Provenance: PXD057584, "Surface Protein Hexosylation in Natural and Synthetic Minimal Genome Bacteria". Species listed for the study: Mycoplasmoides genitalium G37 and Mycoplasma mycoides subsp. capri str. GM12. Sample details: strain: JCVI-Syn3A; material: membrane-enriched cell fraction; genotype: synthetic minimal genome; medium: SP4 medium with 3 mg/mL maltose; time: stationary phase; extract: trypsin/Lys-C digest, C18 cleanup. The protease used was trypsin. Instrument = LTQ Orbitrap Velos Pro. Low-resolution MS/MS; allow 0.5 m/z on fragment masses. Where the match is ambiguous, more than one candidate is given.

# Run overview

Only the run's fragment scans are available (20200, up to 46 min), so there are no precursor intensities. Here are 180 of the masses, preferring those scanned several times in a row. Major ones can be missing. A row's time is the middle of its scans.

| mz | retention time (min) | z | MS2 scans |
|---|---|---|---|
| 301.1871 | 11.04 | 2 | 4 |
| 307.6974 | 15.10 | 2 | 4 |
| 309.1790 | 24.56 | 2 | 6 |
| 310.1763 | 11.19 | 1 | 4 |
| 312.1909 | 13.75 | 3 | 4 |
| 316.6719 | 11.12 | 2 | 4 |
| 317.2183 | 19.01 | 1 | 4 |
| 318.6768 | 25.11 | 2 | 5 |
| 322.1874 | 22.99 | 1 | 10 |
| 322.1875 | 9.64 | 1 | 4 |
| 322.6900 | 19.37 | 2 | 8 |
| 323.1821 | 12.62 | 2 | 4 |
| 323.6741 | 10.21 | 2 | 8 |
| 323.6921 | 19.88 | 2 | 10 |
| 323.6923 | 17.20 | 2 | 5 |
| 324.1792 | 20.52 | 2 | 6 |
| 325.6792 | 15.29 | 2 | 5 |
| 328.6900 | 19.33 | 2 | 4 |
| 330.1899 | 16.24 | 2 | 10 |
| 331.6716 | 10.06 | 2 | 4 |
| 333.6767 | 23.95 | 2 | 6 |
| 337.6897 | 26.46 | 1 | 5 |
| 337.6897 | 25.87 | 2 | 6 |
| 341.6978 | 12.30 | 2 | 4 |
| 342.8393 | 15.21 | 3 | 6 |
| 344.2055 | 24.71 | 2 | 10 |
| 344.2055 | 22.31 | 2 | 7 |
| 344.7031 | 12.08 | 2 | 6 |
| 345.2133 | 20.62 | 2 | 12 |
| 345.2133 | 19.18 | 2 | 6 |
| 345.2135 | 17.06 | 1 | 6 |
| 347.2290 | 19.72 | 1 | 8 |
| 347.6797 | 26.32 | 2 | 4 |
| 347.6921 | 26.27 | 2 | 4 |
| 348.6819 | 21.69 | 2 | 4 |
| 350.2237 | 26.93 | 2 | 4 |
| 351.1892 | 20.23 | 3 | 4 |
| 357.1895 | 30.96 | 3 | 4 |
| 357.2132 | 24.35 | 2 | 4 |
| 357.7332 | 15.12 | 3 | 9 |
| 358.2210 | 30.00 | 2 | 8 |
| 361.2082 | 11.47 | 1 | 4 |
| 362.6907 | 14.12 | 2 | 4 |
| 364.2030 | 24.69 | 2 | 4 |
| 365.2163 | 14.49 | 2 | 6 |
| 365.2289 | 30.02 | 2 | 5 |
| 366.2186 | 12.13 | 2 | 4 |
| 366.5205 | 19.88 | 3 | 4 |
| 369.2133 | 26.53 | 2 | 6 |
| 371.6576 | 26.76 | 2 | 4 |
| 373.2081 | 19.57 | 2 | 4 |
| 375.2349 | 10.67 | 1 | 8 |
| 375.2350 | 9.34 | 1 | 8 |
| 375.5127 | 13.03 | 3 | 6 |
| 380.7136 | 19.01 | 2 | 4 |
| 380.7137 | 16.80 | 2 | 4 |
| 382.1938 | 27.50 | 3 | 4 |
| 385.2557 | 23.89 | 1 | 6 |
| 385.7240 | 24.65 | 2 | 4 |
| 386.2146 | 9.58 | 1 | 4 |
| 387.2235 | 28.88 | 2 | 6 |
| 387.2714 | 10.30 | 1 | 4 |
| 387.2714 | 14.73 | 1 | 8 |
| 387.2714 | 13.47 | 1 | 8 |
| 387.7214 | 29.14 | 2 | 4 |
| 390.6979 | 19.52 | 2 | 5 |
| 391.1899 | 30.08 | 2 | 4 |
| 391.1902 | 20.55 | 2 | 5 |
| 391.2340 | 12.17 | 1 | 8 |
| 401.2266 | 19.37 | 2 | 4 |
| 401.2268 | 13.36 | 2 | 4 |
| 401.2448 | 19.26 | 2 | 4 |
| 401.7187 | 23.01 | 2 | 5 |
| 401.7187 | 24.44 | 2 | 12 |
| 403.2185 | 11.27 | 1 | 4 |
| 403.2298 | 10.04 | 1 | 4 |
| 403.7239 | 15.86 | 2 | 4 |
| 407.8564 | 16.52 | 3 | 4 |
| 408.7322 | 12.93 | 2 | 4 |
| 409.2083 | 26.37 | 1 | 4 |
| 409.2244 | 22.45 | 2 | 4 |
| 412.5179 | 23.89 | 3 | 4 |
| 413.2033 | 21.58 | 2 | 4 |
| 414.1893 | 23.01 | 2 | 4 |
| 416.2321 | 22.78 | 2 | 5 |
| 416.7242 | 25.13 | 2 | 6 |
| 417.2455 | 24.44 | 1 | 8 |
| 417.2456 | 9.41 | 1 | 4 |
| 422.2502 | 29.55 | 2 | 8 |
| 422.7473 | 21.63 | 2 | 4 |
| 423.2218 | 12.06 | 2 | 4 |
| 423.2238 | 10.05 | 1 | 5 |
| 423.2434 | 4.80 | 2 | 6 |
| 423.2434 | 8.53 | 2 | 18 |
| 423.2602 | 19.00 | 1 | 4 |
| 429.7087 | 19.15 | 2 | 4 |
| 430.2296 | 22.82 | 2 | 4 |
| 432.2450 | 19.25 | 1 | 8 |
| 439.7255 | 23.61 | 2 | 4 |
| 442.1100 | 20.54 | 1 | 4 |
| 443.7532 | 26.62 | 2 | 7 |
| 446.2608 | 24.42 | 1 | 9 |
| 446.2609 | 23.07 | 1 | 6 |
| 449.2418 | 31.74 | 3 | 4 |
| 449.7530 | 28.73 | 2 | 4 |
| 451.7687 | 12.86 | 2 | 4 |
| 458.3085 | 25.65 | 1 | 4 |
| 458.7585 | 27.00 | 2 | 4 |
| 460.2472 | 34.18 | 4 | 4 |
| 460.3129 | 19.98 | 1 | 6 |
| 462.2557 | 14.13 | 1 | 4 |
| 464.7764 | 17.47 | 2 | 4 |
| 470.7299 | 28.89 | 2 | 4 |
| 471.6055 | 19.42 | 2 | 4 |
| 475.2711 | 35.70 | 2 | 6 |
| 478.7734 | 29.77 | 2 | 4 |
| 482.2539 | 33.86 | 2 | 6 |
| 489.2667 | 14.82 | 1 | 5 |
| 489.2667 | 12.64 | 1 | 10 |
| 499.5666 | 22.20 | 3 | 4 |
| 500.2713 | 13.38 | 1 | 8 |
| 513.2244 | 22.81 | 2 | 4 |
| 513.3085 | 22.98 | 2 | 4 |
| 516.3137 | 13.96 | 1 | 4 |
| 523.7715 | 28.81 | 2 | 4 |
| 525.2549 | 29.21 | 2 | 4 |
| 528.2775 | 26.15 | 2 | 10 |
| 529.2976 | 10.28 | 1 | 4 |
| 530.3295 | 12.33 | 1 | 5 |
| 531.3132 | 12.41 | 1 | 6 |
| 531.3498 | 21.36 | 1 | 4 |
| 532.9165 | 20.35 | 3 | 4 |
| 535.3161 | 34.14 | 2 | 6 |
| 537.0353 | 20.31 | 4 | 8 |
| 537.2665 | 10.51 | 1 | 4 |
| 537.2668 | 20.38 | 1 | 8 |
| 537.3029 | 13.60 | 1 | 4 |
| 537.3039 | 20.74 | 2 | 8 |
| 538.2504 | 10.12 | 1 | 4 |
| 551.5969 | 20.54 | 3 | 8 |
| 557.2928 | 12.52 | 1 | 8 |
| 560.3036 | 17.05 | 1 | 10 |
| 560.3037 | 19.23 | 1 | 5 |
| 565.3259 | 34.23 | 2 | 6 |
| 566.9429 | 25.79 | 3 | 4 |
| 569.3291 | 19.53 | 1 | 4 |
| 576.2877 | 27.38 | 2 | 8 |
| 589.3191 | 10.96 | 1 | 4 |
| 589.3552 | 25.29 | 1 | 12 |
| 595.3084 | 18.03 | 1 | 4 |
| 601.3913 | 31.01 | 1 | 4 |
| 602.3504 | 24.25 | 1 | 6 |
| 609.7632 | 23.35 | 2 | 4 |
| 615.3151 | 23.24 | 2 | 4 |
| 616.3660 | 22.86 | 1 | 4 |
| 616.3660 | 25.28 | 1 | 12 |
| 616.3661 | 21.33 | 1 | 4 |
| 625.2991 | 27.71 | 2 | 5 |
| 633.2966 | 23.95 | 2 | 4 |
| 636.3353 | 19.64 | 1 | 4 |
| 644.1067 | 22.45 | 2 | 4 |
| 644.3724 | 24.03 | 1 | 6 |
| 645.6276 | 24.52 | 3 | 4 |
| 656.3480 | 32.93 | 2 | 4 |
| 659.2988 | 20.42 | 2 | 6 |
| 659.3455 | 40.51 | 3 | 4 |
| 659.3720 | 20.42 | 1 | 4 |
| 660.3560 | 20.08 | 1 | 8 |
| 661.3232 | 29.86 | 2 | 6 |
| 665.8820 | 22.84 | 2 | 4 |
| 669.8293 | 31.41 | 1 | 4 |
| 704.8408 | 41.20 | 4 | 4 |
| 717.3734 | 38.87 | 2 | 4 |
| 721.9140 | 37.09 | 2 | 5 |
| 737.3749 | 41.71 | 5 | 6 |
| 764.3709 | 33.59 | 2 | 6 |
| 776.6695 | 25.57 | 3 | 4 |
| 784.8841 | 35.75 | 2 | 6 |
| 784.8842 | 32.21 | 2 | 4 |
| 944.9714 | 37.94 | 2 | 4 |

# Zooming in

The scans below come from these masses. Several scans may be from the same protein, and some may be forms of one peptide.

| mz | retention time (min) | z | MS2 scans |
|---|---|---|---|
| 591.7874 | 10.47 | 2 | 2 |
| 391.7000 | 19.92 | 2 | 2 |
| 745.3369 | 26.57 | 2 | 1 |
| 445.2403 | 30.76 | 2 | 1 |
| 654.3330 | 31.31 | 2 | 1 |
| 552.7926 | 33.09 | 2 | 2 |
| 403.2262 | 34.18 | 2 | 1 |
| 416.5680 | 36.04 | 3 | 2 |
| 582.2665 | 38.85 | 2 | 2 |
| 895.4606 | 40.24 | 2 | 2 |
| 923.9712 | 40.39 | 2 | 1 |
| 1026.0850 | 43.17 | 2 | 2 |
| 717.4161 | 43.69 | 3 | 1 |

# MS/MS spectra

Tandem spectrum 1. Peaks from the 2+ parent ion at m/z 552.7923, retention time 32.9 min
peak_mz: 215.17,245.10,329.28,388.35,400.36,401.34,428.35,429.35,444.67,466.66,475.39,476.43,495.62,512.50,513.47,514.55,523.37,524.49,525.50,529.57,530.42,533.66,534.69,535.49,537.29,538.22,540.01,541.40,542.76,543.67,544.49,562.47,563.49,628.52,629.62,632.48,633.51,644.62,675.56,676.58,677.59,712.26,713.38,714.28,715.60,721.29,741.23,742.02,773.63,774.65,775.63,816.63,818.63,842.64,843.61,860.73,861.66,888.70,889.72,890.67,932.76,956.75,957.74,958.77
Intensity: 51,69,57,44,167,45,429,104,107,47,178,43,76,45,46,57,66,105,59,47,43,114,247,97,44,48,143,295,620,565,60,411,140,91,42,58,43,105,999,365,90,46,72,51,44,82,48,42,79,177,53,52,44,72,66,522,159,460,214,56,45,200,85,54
Explained peaks:
- y(4), 444.67
- y(6), 644.62
- y(7), 773.63
- y(8), 860.73
- y(9)(2+), 495.62
- b(7), 774.65
- y(8)-H2O, 842.64
- b(7) 13C, 775.63
- y(8) 13C, 861.66
Candidate: DESESIILAK (prob. 98%)
Source protein: Chromosome partition protein Smc (smc, A0AAE2EHZ2, Mycoplasma mycoides)

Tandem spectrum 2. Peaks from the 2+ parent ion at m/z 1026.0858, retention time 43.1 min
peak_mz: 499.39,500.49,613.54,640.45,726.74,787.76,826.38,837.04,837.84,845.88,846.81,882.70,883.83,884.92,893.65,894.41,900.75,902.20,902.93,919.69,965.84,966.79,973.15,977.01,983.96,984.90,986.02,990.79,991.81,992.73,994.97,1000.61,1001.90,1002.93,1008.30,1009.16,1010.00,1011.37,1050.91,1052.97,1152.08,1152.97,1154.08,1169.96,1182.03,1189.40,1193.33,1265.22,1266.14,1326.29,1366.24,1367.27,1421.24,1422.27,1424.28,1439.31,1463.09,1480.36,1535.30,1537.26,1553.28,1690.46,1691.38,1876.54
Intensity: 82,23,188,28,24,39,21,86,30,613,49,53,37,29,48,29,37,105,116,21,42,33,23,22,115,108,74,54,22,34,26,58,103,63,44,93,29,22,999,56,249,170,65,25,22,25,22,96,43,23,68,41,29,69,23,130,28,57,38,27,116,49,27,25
Explained peaks:
- y(4), 499.39
- y(5), 613.54
- y(6), 726.74
- y(9), 1050.91
- y(10), 1152.08
- y(11), 1265.22
- y(12), 1366.24
- y(15), 1690.46
- y(15)(2+), 845.88
- y(16)(2+), 902.20
- b(7), 787.76
- b(8), 900.75
- b(9), 1001.90
- b(13), 1439.31
- b(14), 1553.28
- y(13)-NH3, 1463.09
- b(9)-H2O, 983.96
- b(13)-H2O, 1421.24
- b(13)-NH3, 1422.27
- b(14)-H2O, 1535.30
- y(4) 13C, 500.49
- b(9) 13C, 1002.93
- y(10) 13C, 1152.97
- y(11) 13C, 1266.14
- y(12) 13C, 1367.27
- y(15) 13C, 1691.38
Candidate: TFLPLNTLTPNLINPVQR (prob. 99%)
Source protein: Chromosome partition protein Smc (smc, A0AAE2EHZ2, Mycoplasma mycoides)

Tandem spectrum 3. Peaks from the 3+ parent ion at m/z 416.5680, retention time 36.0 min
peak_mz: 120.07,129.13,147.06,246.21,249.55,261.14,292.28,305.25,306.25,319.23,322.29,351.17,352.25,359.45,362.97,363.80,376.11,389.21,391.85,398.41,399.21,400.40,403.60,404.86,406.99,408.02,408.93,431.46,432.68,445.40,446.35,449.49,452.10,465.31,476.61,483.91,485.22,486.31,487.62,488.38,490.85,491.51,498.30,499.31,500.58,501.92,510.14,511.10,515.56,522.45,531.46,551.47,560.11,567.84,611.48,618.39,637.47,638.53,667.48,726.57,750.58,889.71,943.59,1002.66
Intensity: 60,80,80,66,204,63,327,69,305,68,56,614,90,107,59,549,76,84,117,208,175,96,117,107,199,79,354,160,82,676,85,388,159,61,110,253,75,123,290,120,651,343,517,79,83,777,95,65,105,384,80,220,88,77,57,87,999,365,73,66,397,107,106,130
Explained peaks:
- y(2), 246.21
- y(3), 359.45
- y(4), 522.45
- y(5), 637.47
- y(5)(2+), 319.23
- y(6), 750.58
- y(6)(2+), 376.11
- y(7)(2+), 449.49
- b(2), 351.17
- b(3), 498.30
- b(4), 611.48
- b(4)(2+), 306.25
- b(5), 726.57
- b(5)(2+), 363.80
- b(6)(2+), 445.40
- b(7), 1002.66
- b(7)(2+), 501.92
- b(8)(2+), 551.47
- y(1)-H2O, 129.13
- immonium F, 120.07
- b(2) 13C, 352.25
- b(3) 13C, 499.31
- y(5) 13C, 638.53
Candidate: (cam)-RHFLDYLVK (prob. 55%) or RH(cam)FLDYLVK (prob. 20%)
Source protein: Small ribosomal subunit protein uS15 (rpsO, Q6MTQ2, Mycoplasma mycoides), if the peptide is right

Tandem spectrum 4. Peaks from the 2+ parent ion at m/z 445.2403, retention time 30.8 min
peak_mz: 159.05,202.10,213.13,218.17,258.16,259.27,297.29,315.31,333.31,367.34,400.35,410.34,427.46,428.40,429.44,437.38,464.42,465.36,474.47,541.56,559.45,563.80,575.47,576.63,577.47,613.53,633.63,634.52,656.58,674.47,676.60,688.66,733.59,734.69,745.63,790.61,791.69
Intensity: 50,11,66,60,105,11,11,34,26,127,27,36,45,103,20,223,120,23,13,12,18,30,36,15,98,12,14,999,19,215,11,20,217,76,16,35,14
Explained peaks:
- y(5), 575.47
- y(6), 688.66
- b(3), 315.31
- y(5) 13C, 576.63
Candidate: SNITDAIR (prob. 45%)
Source protein: Chromosome partition protein Smc (smc, A0AAE2EHZ2, Mycoplasma mycoides), if the peptide is right

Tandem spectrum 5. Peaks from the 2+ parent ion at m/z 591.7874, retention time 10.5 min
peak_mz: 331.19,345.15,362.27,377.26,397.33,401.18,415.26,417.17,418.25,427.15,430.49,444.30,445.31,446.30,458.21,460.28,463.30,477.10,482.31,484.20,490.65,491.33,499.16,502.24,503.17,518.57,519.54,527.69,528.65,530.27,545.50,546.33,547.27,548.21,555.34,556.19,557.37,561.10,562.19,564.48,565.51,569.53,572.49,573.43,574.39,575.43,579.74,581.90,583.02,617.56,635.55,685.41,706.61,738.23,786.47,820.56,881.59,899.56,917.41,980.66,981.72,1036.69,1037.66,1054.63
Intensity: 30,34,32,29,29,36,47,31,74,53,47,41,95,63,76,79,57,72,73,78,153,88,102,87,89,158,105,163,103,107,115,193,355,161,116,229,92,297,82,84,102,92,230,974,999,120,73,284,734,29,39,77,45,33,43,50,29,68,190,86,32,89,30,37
Explained peaks:
- y(3), 397.33
- y(5), 635.55
- y(7), 820.56
- y(8), 980.66
- y(8)(2+), 490.65
- b(4), 477.10
- b(6), 685.41
- b(7), 786.47
- b(8), 899.56
- b(3)-H2O, 345.15
- b(4)-NH3, 460.28
- b(5)-H2O, 530.27
- prec-H2O(2+), 583.02
- y(8) 13C, 981.72
Candidate: TTC(cam)NAHTLHK (prob. 99%)
Source protein: Large ribosomal subunit protein bL33 (rpmG, A0AAE2JTN8, Mycoplasma mycoides)

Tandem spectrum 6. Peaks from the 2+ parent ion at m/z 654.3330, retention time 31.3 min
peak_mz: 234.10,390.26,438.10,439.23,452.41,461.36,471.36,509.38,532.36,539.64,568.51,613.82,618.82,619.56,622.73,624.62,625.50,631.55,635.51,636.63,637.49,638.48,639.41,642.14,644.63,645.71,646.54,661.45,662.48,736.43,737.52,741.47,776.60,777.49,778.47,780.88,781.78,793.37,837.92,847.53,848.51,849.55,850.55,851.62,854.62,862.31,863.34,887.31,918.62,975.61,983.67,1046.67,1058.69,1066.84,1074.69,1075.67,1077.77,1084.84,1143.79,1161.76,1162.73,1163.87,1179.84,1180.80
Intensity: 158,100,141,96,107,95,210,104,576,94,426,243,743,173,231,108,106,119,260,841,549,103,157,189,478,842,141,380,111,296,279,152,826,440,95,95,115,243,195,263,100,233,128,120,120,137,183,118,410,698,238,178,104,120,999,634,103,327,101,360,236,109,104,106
Explained peaks:
- y(4), 390.26
- y(5), 461.36
- y(6), 532.36
- b(5), 661.45
- b(6), 776.60
- b(7), 847.53
- b(8), 918.62
- b(9), 975.61
- b(10), 1074.69
- b(11), 1161.76
- b(11)-H2O, 1143.79
- a(10), 1046.67
- prec-H2O(2+), 645.71
- b(5) 13C, 662.48
- b(6) 13C, 777.49
- b(7) 13C, 848.51
- b(10) 13C, 1075.67
- b(11) 13C, 1162.73
Candidate: REIFDDAAGVSK (prob. 90%)
Source protein: Chromosome partition protein Smc (smc, A0AAE2EHZ2, Mycoplasma mycoides)

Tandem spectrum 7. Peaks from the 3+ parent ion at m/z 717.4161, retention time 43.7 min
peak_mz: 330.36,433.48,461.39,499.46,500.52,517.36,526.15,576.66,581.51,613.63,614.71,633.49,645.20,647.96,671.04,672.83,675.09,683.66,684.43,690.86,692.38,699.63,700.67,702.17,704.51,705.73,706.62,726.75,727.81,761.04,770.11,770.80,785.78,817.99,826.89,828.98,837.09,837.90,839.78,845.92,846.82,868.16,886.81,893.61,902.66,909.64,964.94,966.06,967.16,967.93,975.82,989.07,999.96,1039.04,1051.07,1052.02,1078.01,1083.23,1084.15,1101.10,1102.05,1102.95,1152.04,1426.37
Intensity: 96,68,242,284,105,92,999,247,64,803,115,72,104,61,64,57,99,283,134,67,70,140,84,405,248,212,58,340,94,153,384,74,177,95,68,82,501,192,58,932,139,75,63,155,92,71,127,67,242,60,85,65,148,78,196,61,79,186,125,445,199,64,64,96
Compared with scan 2, this peptide measures about 99.07 Da heavier. Shared peaks include scan 2's y(4), y(5), y(6), y(9), y(10) and y(15)(2+). Moved by the same mass: scan 2's b(7) to 886.81 (b(8) here), b(8) to 999.96 (b(9) here), b(9) to 1101.10 (b(10) here).
Explained peaks:
- y(4), 499.46
- y(5), 613.63
- y(6), 726.75
- y(7), 839.78
- y(9), 1051.07
- y(9)(2+), 526.15
- y(10), 1152.04
- y(10)(2+), 576.66
- y(12)(2+), 683.66
- y(15)(2+), 845.92
- y(17)(2+), 975.82
- b(4), 461.39
- b(7), 785.78
- b(8), 886.81
- b(9), 999.96
- b(10), 1101.10
- b(15)(2+), 826.89
- b(3)-H2O, 330.36
- a(4), 433.48
- y(4) 13C, 500.52
- y(5) 13C, 614.71
- y(6) 13C, 727.81
- y(9) 13C, 1052.02
- b(10) 13C, 1102.05
Candidate: VTFLPLNTLTPNLINPVQR (prob. 99%)
Source protein: Chromosome partition protein Smc (smc, A0AAE2EHZ2, Mycoplasma mycoides)

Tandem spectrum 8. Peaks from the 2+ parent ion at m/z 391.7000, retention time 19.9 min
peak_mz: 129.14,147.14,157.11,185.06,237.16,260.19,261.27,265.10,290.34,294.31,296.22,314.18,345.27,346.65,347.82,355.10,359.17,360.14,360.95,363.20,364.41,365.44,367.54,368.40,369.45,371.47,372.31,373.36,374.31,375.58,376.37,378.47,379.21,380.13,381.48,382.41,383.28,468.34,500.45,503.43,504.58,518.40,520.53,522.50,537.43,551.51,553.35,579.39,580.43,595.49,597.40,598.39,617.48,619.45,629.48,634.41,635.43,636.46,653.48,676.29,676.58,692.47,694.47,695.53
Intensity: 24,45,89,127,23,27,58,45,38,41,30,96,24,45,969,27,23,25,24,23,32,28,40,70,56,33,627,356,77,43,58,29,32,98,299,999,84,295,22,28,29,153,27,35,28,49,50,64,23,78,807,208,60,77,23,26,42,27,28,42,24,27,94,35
Explained peaks:
- y(3) or b(3), 347.82
- prec-H2O(2+), 382.41
Candidate: FISSSLE (prob. 65%)
Source protein: Ribulose-phosphate 3-epimerase (rpe, A0AAE2EJ08, Mycoplasma mycoides), if the peptide is right

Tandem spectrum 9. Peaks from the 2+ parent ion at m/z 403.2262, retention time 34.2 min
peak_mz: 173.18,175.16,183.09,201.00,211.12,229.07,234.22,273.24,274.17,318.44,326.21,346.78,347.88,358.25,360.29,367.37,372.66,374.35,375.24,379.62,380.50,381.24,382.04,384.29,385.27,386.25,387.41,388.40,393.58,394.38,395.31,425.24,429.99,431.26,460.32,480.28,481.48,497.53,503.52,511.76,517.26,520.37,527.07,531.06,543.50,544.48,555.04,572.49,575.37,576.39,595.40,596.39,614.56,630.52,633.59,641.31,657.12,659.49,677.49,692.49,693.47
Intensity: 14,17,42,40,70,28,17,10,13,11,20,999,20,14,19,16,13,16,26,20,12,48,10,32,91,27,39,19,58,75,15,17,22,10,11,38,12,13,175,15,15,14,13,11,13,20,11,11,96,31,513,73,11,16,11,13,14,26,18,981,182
Explained peaks:
- y(3), 381.24
- y(4), 480.28
- y(5), 595.40
- y(6), 692.49
- y(6)(2+), 346.78
- b(2), 211.12
- b(3), 326.21
- b(6), 659.49
- a(2), 183.09
- prec-H2O(2+), 394.38
- y(4) 13C, 481.48
- y(5) 13C, 596.39
- y(6) 13C, 693.47
Candidate: LPDVFSK (prob. 99%)
Source protein: Chromosome partition protein Smc (smc, A0AAE2EHZ2, Mycoplasma mycoides)

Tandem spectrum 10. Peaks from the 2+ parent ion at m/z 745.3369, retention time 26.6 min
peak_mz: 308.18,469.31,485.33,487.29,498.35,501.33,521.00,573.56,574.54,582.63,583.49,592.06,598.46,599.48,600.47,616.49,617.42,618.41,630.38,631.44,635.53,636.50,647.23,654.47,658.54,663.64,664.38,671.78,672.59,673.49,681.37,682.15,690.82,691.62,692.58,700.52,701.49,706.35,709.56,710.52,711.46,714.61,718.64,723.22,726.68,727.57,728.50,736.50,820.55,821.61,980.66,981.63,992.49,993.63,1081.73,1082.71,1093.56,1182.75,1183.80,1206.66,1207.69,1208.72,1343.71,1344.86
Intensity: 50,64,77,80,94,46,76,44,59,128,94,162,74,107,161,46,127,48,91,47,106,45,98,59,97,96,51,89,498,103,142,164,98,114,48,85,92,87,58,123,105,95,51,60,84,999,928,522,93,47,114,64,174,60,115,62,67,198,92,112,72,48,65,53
Relative to scan 5, the neutral mass is about 307.10 Da heavier. The peaks in common include scan 5's y(5), y(7) and y(8). Shifted by that mass: that scan's b(6) to 992.49 (b(8) here), b(7) to 1093.56 (b(9) here), b(8) to 1206.66 (b(10) here).
Explained peaks:
- y(4), 498.35
- y(5), 635.53
- y(7), 820.55
- y(8), 980.66
- y(9), 1081.73
- y(10), 1182.75
- y(10)(2+), 592.06
- b(2), 308.18
- b(8), 992.49
- b(9), 1093.56
- b(10), 1206.66
- b(11), 1343.71
- y(5)-H2O, 617.42
- prec-H2O(2+), 736.50
- y(5) 13C, 636.50
- y(7) 13C, 821.61
- y(8) 13C, 981.63
- b(8) 13C, 993.63
- y(9) 13C, 1082.71
- y(10) 13C, 1183.80
- b(10) 13C, 1207.69
- b(11) 13C, 1344.86
Candidate: FC(cam)TTC(cam)NAHTLHK (prob. 99%)
Source protein: Large ribosomal subunit protein bL33 (rpmG, A0AAE2JTN8, Mycoplasma mycoides)

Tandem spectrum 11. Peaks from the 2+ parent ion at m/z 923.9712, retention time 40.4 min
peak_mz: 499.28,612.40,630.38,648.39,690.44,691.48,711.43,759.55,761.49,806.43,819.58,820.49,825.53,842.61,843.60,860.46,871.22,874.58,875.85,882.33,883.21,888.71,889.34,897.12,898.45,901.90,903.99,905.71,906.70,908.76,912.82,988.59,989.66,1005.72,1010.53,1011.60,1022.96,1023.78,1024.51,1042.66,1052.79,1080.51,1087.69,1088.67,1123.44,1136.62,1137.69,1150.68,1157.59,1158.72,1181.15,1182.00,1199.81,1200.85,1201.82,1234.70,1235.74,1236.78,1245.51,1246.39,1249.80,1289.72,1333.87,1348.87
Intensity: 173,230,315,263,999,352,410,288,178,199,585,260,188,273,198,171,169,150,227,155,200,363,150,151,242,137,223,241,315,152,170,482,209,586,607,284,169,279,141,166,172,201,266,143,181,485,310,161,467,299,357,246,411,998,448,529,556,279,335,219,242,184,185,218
Explained peaks:
- y(7), 690.44
- y(8), 819.58
- y(10), 1005.72
- y(11), 1136.62
- y(12), 1235.74
- y(13), 1348.87
- b(4), 499.28
- b(5), 612.40
- b(6), 711.43
- b(7), 842.61
- b(10), 1157.59
- b(7)-NH3, 825.53
- b(9)-H2O, 1010.53
- y(7) 13C, 691.48
- y(8) 13C, 820.49
- y(11) 13C, 1137.69
- b(10) 13C, 1158.72
Candidate: (cam)-LDNVLVMSVEPGFGGQK (prob. 30%) or LD(cam)NVLVMSVEPGFGGQK (prob. 10%)
Source protein: Ribulose-phosphate 3-epimerase (rpe, A0AAE2EJ08, Mycoplasma mycoides), if the peptide is right

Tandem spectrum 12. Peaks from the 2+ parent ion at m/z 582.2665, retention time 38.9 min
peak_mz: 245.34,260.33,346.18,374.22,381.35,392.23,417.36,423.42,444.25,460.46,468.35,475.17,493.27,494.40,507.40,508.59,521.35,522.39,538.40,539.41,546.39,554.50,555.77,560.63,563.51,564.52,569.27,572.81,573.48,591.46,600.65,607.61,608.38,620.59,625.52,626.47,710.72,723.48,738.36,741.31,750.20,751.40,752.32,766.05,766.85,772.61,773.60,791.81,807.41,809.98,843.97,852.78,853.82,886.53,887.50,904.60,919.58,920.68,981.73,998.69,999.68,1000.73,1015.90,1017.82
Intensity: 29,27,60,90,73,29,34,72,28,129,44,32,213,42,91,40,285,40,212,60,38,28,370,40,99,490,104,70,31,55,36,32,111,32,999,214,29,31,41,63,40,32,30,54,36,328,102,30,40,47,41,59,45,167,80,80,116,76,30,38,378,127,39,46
Explained peaks:
- y(2), 260.33
- y(3), 423.42
- y(4), 538.40
- y(5), 625.52
- y(6), 772.61
- y(7), 919.58
- y(7)(2+), 460.46
- b(2), 245.34
- b(3), 392.23
- b(4), 539.41
- b(5), 626.47
- b(7), 904.60
- b(3)-H2O, 374.22
- b(4)-H2O, 521.35
- b(5)-H2O, 608.38
- b(6)-H2O, 723.48
- b(7)-H2O, 886.53
- b(8)-H2O, 999.68
- prec-H2O(2+), 573.48
- b(4)-H2O 13C, 522.39
- y(6) 13C, 773.60
- b(7)-H2O 13C, 887.50
- y(7) 13C, 920.68
- b(8)-H2O 13C, 1000.73
Candidate: EDFFSDYIK (prob. 99%)
Source protein: Ribulose-phosphate 3-epimerase (rpe, A0AAE2EJ08, Mycoplasma mycoides)

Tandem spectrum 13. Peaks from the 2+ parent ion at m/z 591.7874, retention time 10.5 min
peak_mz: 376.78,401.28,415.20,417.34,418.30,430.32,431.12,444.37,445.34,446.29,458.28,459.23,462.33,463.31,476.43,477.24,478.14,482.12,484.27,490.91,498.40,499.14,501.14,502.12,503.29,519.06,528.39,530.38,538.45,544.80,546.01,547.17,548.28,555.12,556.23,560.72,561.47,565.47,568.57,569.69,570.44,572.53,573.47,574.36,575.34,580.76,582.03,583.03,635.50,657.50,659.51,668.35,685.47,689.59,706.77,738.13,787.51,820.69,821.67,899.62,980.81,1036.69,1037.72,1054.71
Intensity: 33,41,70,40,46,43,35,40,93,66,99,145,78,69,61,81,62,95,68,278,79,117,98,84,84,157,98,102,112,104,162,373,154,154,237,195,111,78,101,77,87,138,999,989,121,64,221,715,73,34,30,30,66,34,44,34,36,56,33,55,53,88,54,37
The same precursor as scan 5 and at about the same time. The peaks in common include that scan's b(4), b(6), y(5) and y(8)(2+).
Explained peaks:
- y(4), 498.40
- y(5), 635.50
- y(8)(2+), 490.91
- b(4), 477.24
- b(6), 685.47
- b(4)-H2O, 459.23
- b(6)-NH3, 668.35
- prec-H2O(2+), 583.03
Candidate: TTC(cam)NAHTLHK (prob. 99%)
Source protein: Large ribosomal subunit protein bL33 (rpmG, A0AAE2JTN8, Mycoplasma mycoides)

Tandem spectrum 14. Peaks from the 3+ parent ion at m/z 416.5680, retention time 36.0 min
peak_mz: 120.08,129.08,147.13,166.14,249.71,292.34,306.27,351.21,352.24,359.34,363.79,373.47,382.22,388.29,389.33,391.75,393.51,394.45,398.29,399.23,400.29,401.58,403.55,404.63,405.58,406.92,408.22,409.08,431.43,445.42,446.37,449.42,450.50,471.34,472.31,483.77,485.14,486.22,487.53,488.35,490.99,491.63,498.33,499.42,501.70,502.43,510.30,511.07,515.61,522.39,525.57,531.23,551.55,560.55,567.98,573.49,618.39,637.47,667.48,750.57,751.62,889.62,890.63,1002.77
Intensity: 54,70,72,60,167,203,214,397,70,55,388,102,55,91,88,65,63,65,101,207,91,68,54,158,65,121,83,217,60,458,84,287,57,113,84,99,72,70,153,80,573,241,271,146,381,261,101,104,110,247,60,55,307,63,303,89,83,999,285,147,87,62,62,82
Explained peaks:
- y(1), 147.13
- y(3), 359.34
- y(4), 522.39
- y(5), 637.47
- y(6), 750.57
- y(7)(2+), 449.42
- b(2), 351.21
- b(3), 498.33
- b(3)(2+), 249.71
- b(4)(2+), 306.27
- b(5)(2+), 363.79
- b(6), 889.62
- b(6)(2+), 445.42
- b(7)(2+), 501.70
- b(8)(2+), 551.55
- y(1)-H2O, 129.08
- immonium F, 120.08
- b(2) 13C, 352.24
- y(6) 13C, 751.62
Candidate: (cam)-RHFLDYLVK (prob. 55%) or RH(cam)FLDYLVK (prob. 20%)
Source protein: Small ribosomal subunit protein uS15 (rpsO, Q6MTQ2, Mycoplasma mycoides), if the peptide is right

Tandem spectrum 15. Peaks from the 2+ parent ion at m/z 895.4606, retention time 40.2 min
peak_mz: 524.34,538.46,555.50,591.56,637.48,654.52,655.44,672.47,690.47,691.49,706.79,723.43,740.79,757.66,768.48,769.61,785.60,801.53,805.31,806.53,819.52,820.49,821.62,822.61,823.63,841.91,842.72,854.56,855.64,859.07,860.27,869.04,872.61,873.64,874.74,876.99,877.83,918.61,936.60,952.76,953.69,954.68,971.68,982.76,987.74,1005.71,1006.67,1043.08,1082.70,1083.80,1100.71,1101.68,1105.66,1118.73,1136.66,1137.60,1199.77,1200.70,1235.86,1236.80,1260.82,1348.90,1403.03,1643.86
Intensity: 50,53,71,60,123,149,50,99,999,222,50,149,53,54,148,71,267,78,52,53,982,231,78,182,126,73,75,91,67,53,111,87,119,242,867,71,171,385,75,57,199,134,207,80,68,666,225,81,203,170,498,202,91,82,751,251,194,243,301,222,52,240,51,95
Explained peaks:
- y(7), 690.47
- y(8), 819.52
- y(9), 918.61
- y(10), 1005.71
- y(11), 1136.66
- y(12), 1235.86
- y(13), 1348.90
- b(5), 555.50
- b(6), 654.52
- b(7), 785.60
- b(8), 872.61
- b(9), 971.68
- b(10), 1100.71
- b(16), 1643.86
- y(7)-H2O, 672.47
- y(8)-H2O, 801.53
- y(10)-H2O, 987.74
- y(11)-H2O, 1118.73
- b(5)-NH3, 538.46
- b(6)-NH3, 637.48
- b(7)-NH3, 768.48
- b(8)-H2O, 854.56
- b(9)-H2O, 953.69
- b(10)-H2O, 1082.70
- a(7), 757.66
- b(6) 13C, 655.44
- y(7) 13C, 691.49
- b(7)-NH3 13C, 769.61
- y(8) 13C, 820.49
- y(10) 13C, 1006.67
- b(10)-H2O 13C, 1083.80
- b(10) 13C, 1101.68
- y(11) 13C, 1137.60
Candidate: LDNVLVMSVEPGFGGQK (prob. 99%)
Source protein: Ribulose-phosphate 3-epimerase (rpe, A0AAE2EJ08, Mycoplasma mycoides)

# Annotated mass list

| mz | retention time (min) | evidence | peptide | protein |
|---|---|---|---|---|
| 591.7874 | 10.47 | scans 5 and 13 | TTC(cam)NAHTLHK | rpmG |
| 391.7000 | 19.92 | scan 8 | FISSSLE (uncertain) | rpe, if the peptide is right |
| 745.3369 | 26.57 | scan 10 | FC(cam)TTC(cam)NAHTLHK | rpmG |
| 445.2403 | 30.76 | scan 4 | SNITDAIR (only a guess) | smc, if the peptide is right |
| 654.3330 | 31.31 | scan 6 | REIFDDAAGVSK | smc |
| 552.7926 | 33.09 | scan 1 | DESESIILAK | smc |
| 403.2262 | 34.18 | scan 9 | LPDVFSK | smc |
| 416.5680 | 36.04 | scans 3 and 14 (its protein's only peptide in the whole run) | (cam)-RHFLDYLVK (uncertain) | rpsO, if the peptide is right (rests on one peptide) |
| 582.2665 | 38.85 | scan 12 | EDFFSDYIK | rpe |
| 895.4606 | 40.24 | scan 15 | LDNVLVMSVEPGFGGQK | rpe |
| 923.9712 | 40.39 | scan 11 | (cam)-LDNVLVMSVEPGFGGQK (only a guess) | rpe, if the peptide is right |
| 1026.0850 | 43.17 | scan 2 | TFLPLNTLTPNLINPVQR | smc |
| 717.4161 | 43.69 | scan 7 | VTFLPLNTLTPNLINPVQR | smc |

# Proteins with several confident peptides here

- Scans 1, 2, 6, 7 and 9: 5 peptides of Chromosome partition protein Smc (smc, A0AAE2EHZ2, Mycoplasma mycoides). These scans cover residues 161-172, 475-493, 666-675 and 847-853 of its 988 residues. Scan 4 may belong here too.
- Scans 5, 10 and 13: 2 peptides of Large ribosomal subunit protein bL33 (rpmG, A0AAE2JTN8, Mycoplasma mycoides). These scans cover residues 39-50 of its 53 residues.
- Scans 12 and 15: 2 peptides of Ribulose-phosphate 3-epimerase (rpe, A0AAE2EJ08, Mycoplasma mycoides). These scans cover residues 78-86 and 139-155 of its 225 residues. Scans 8 and 11 may belong here too.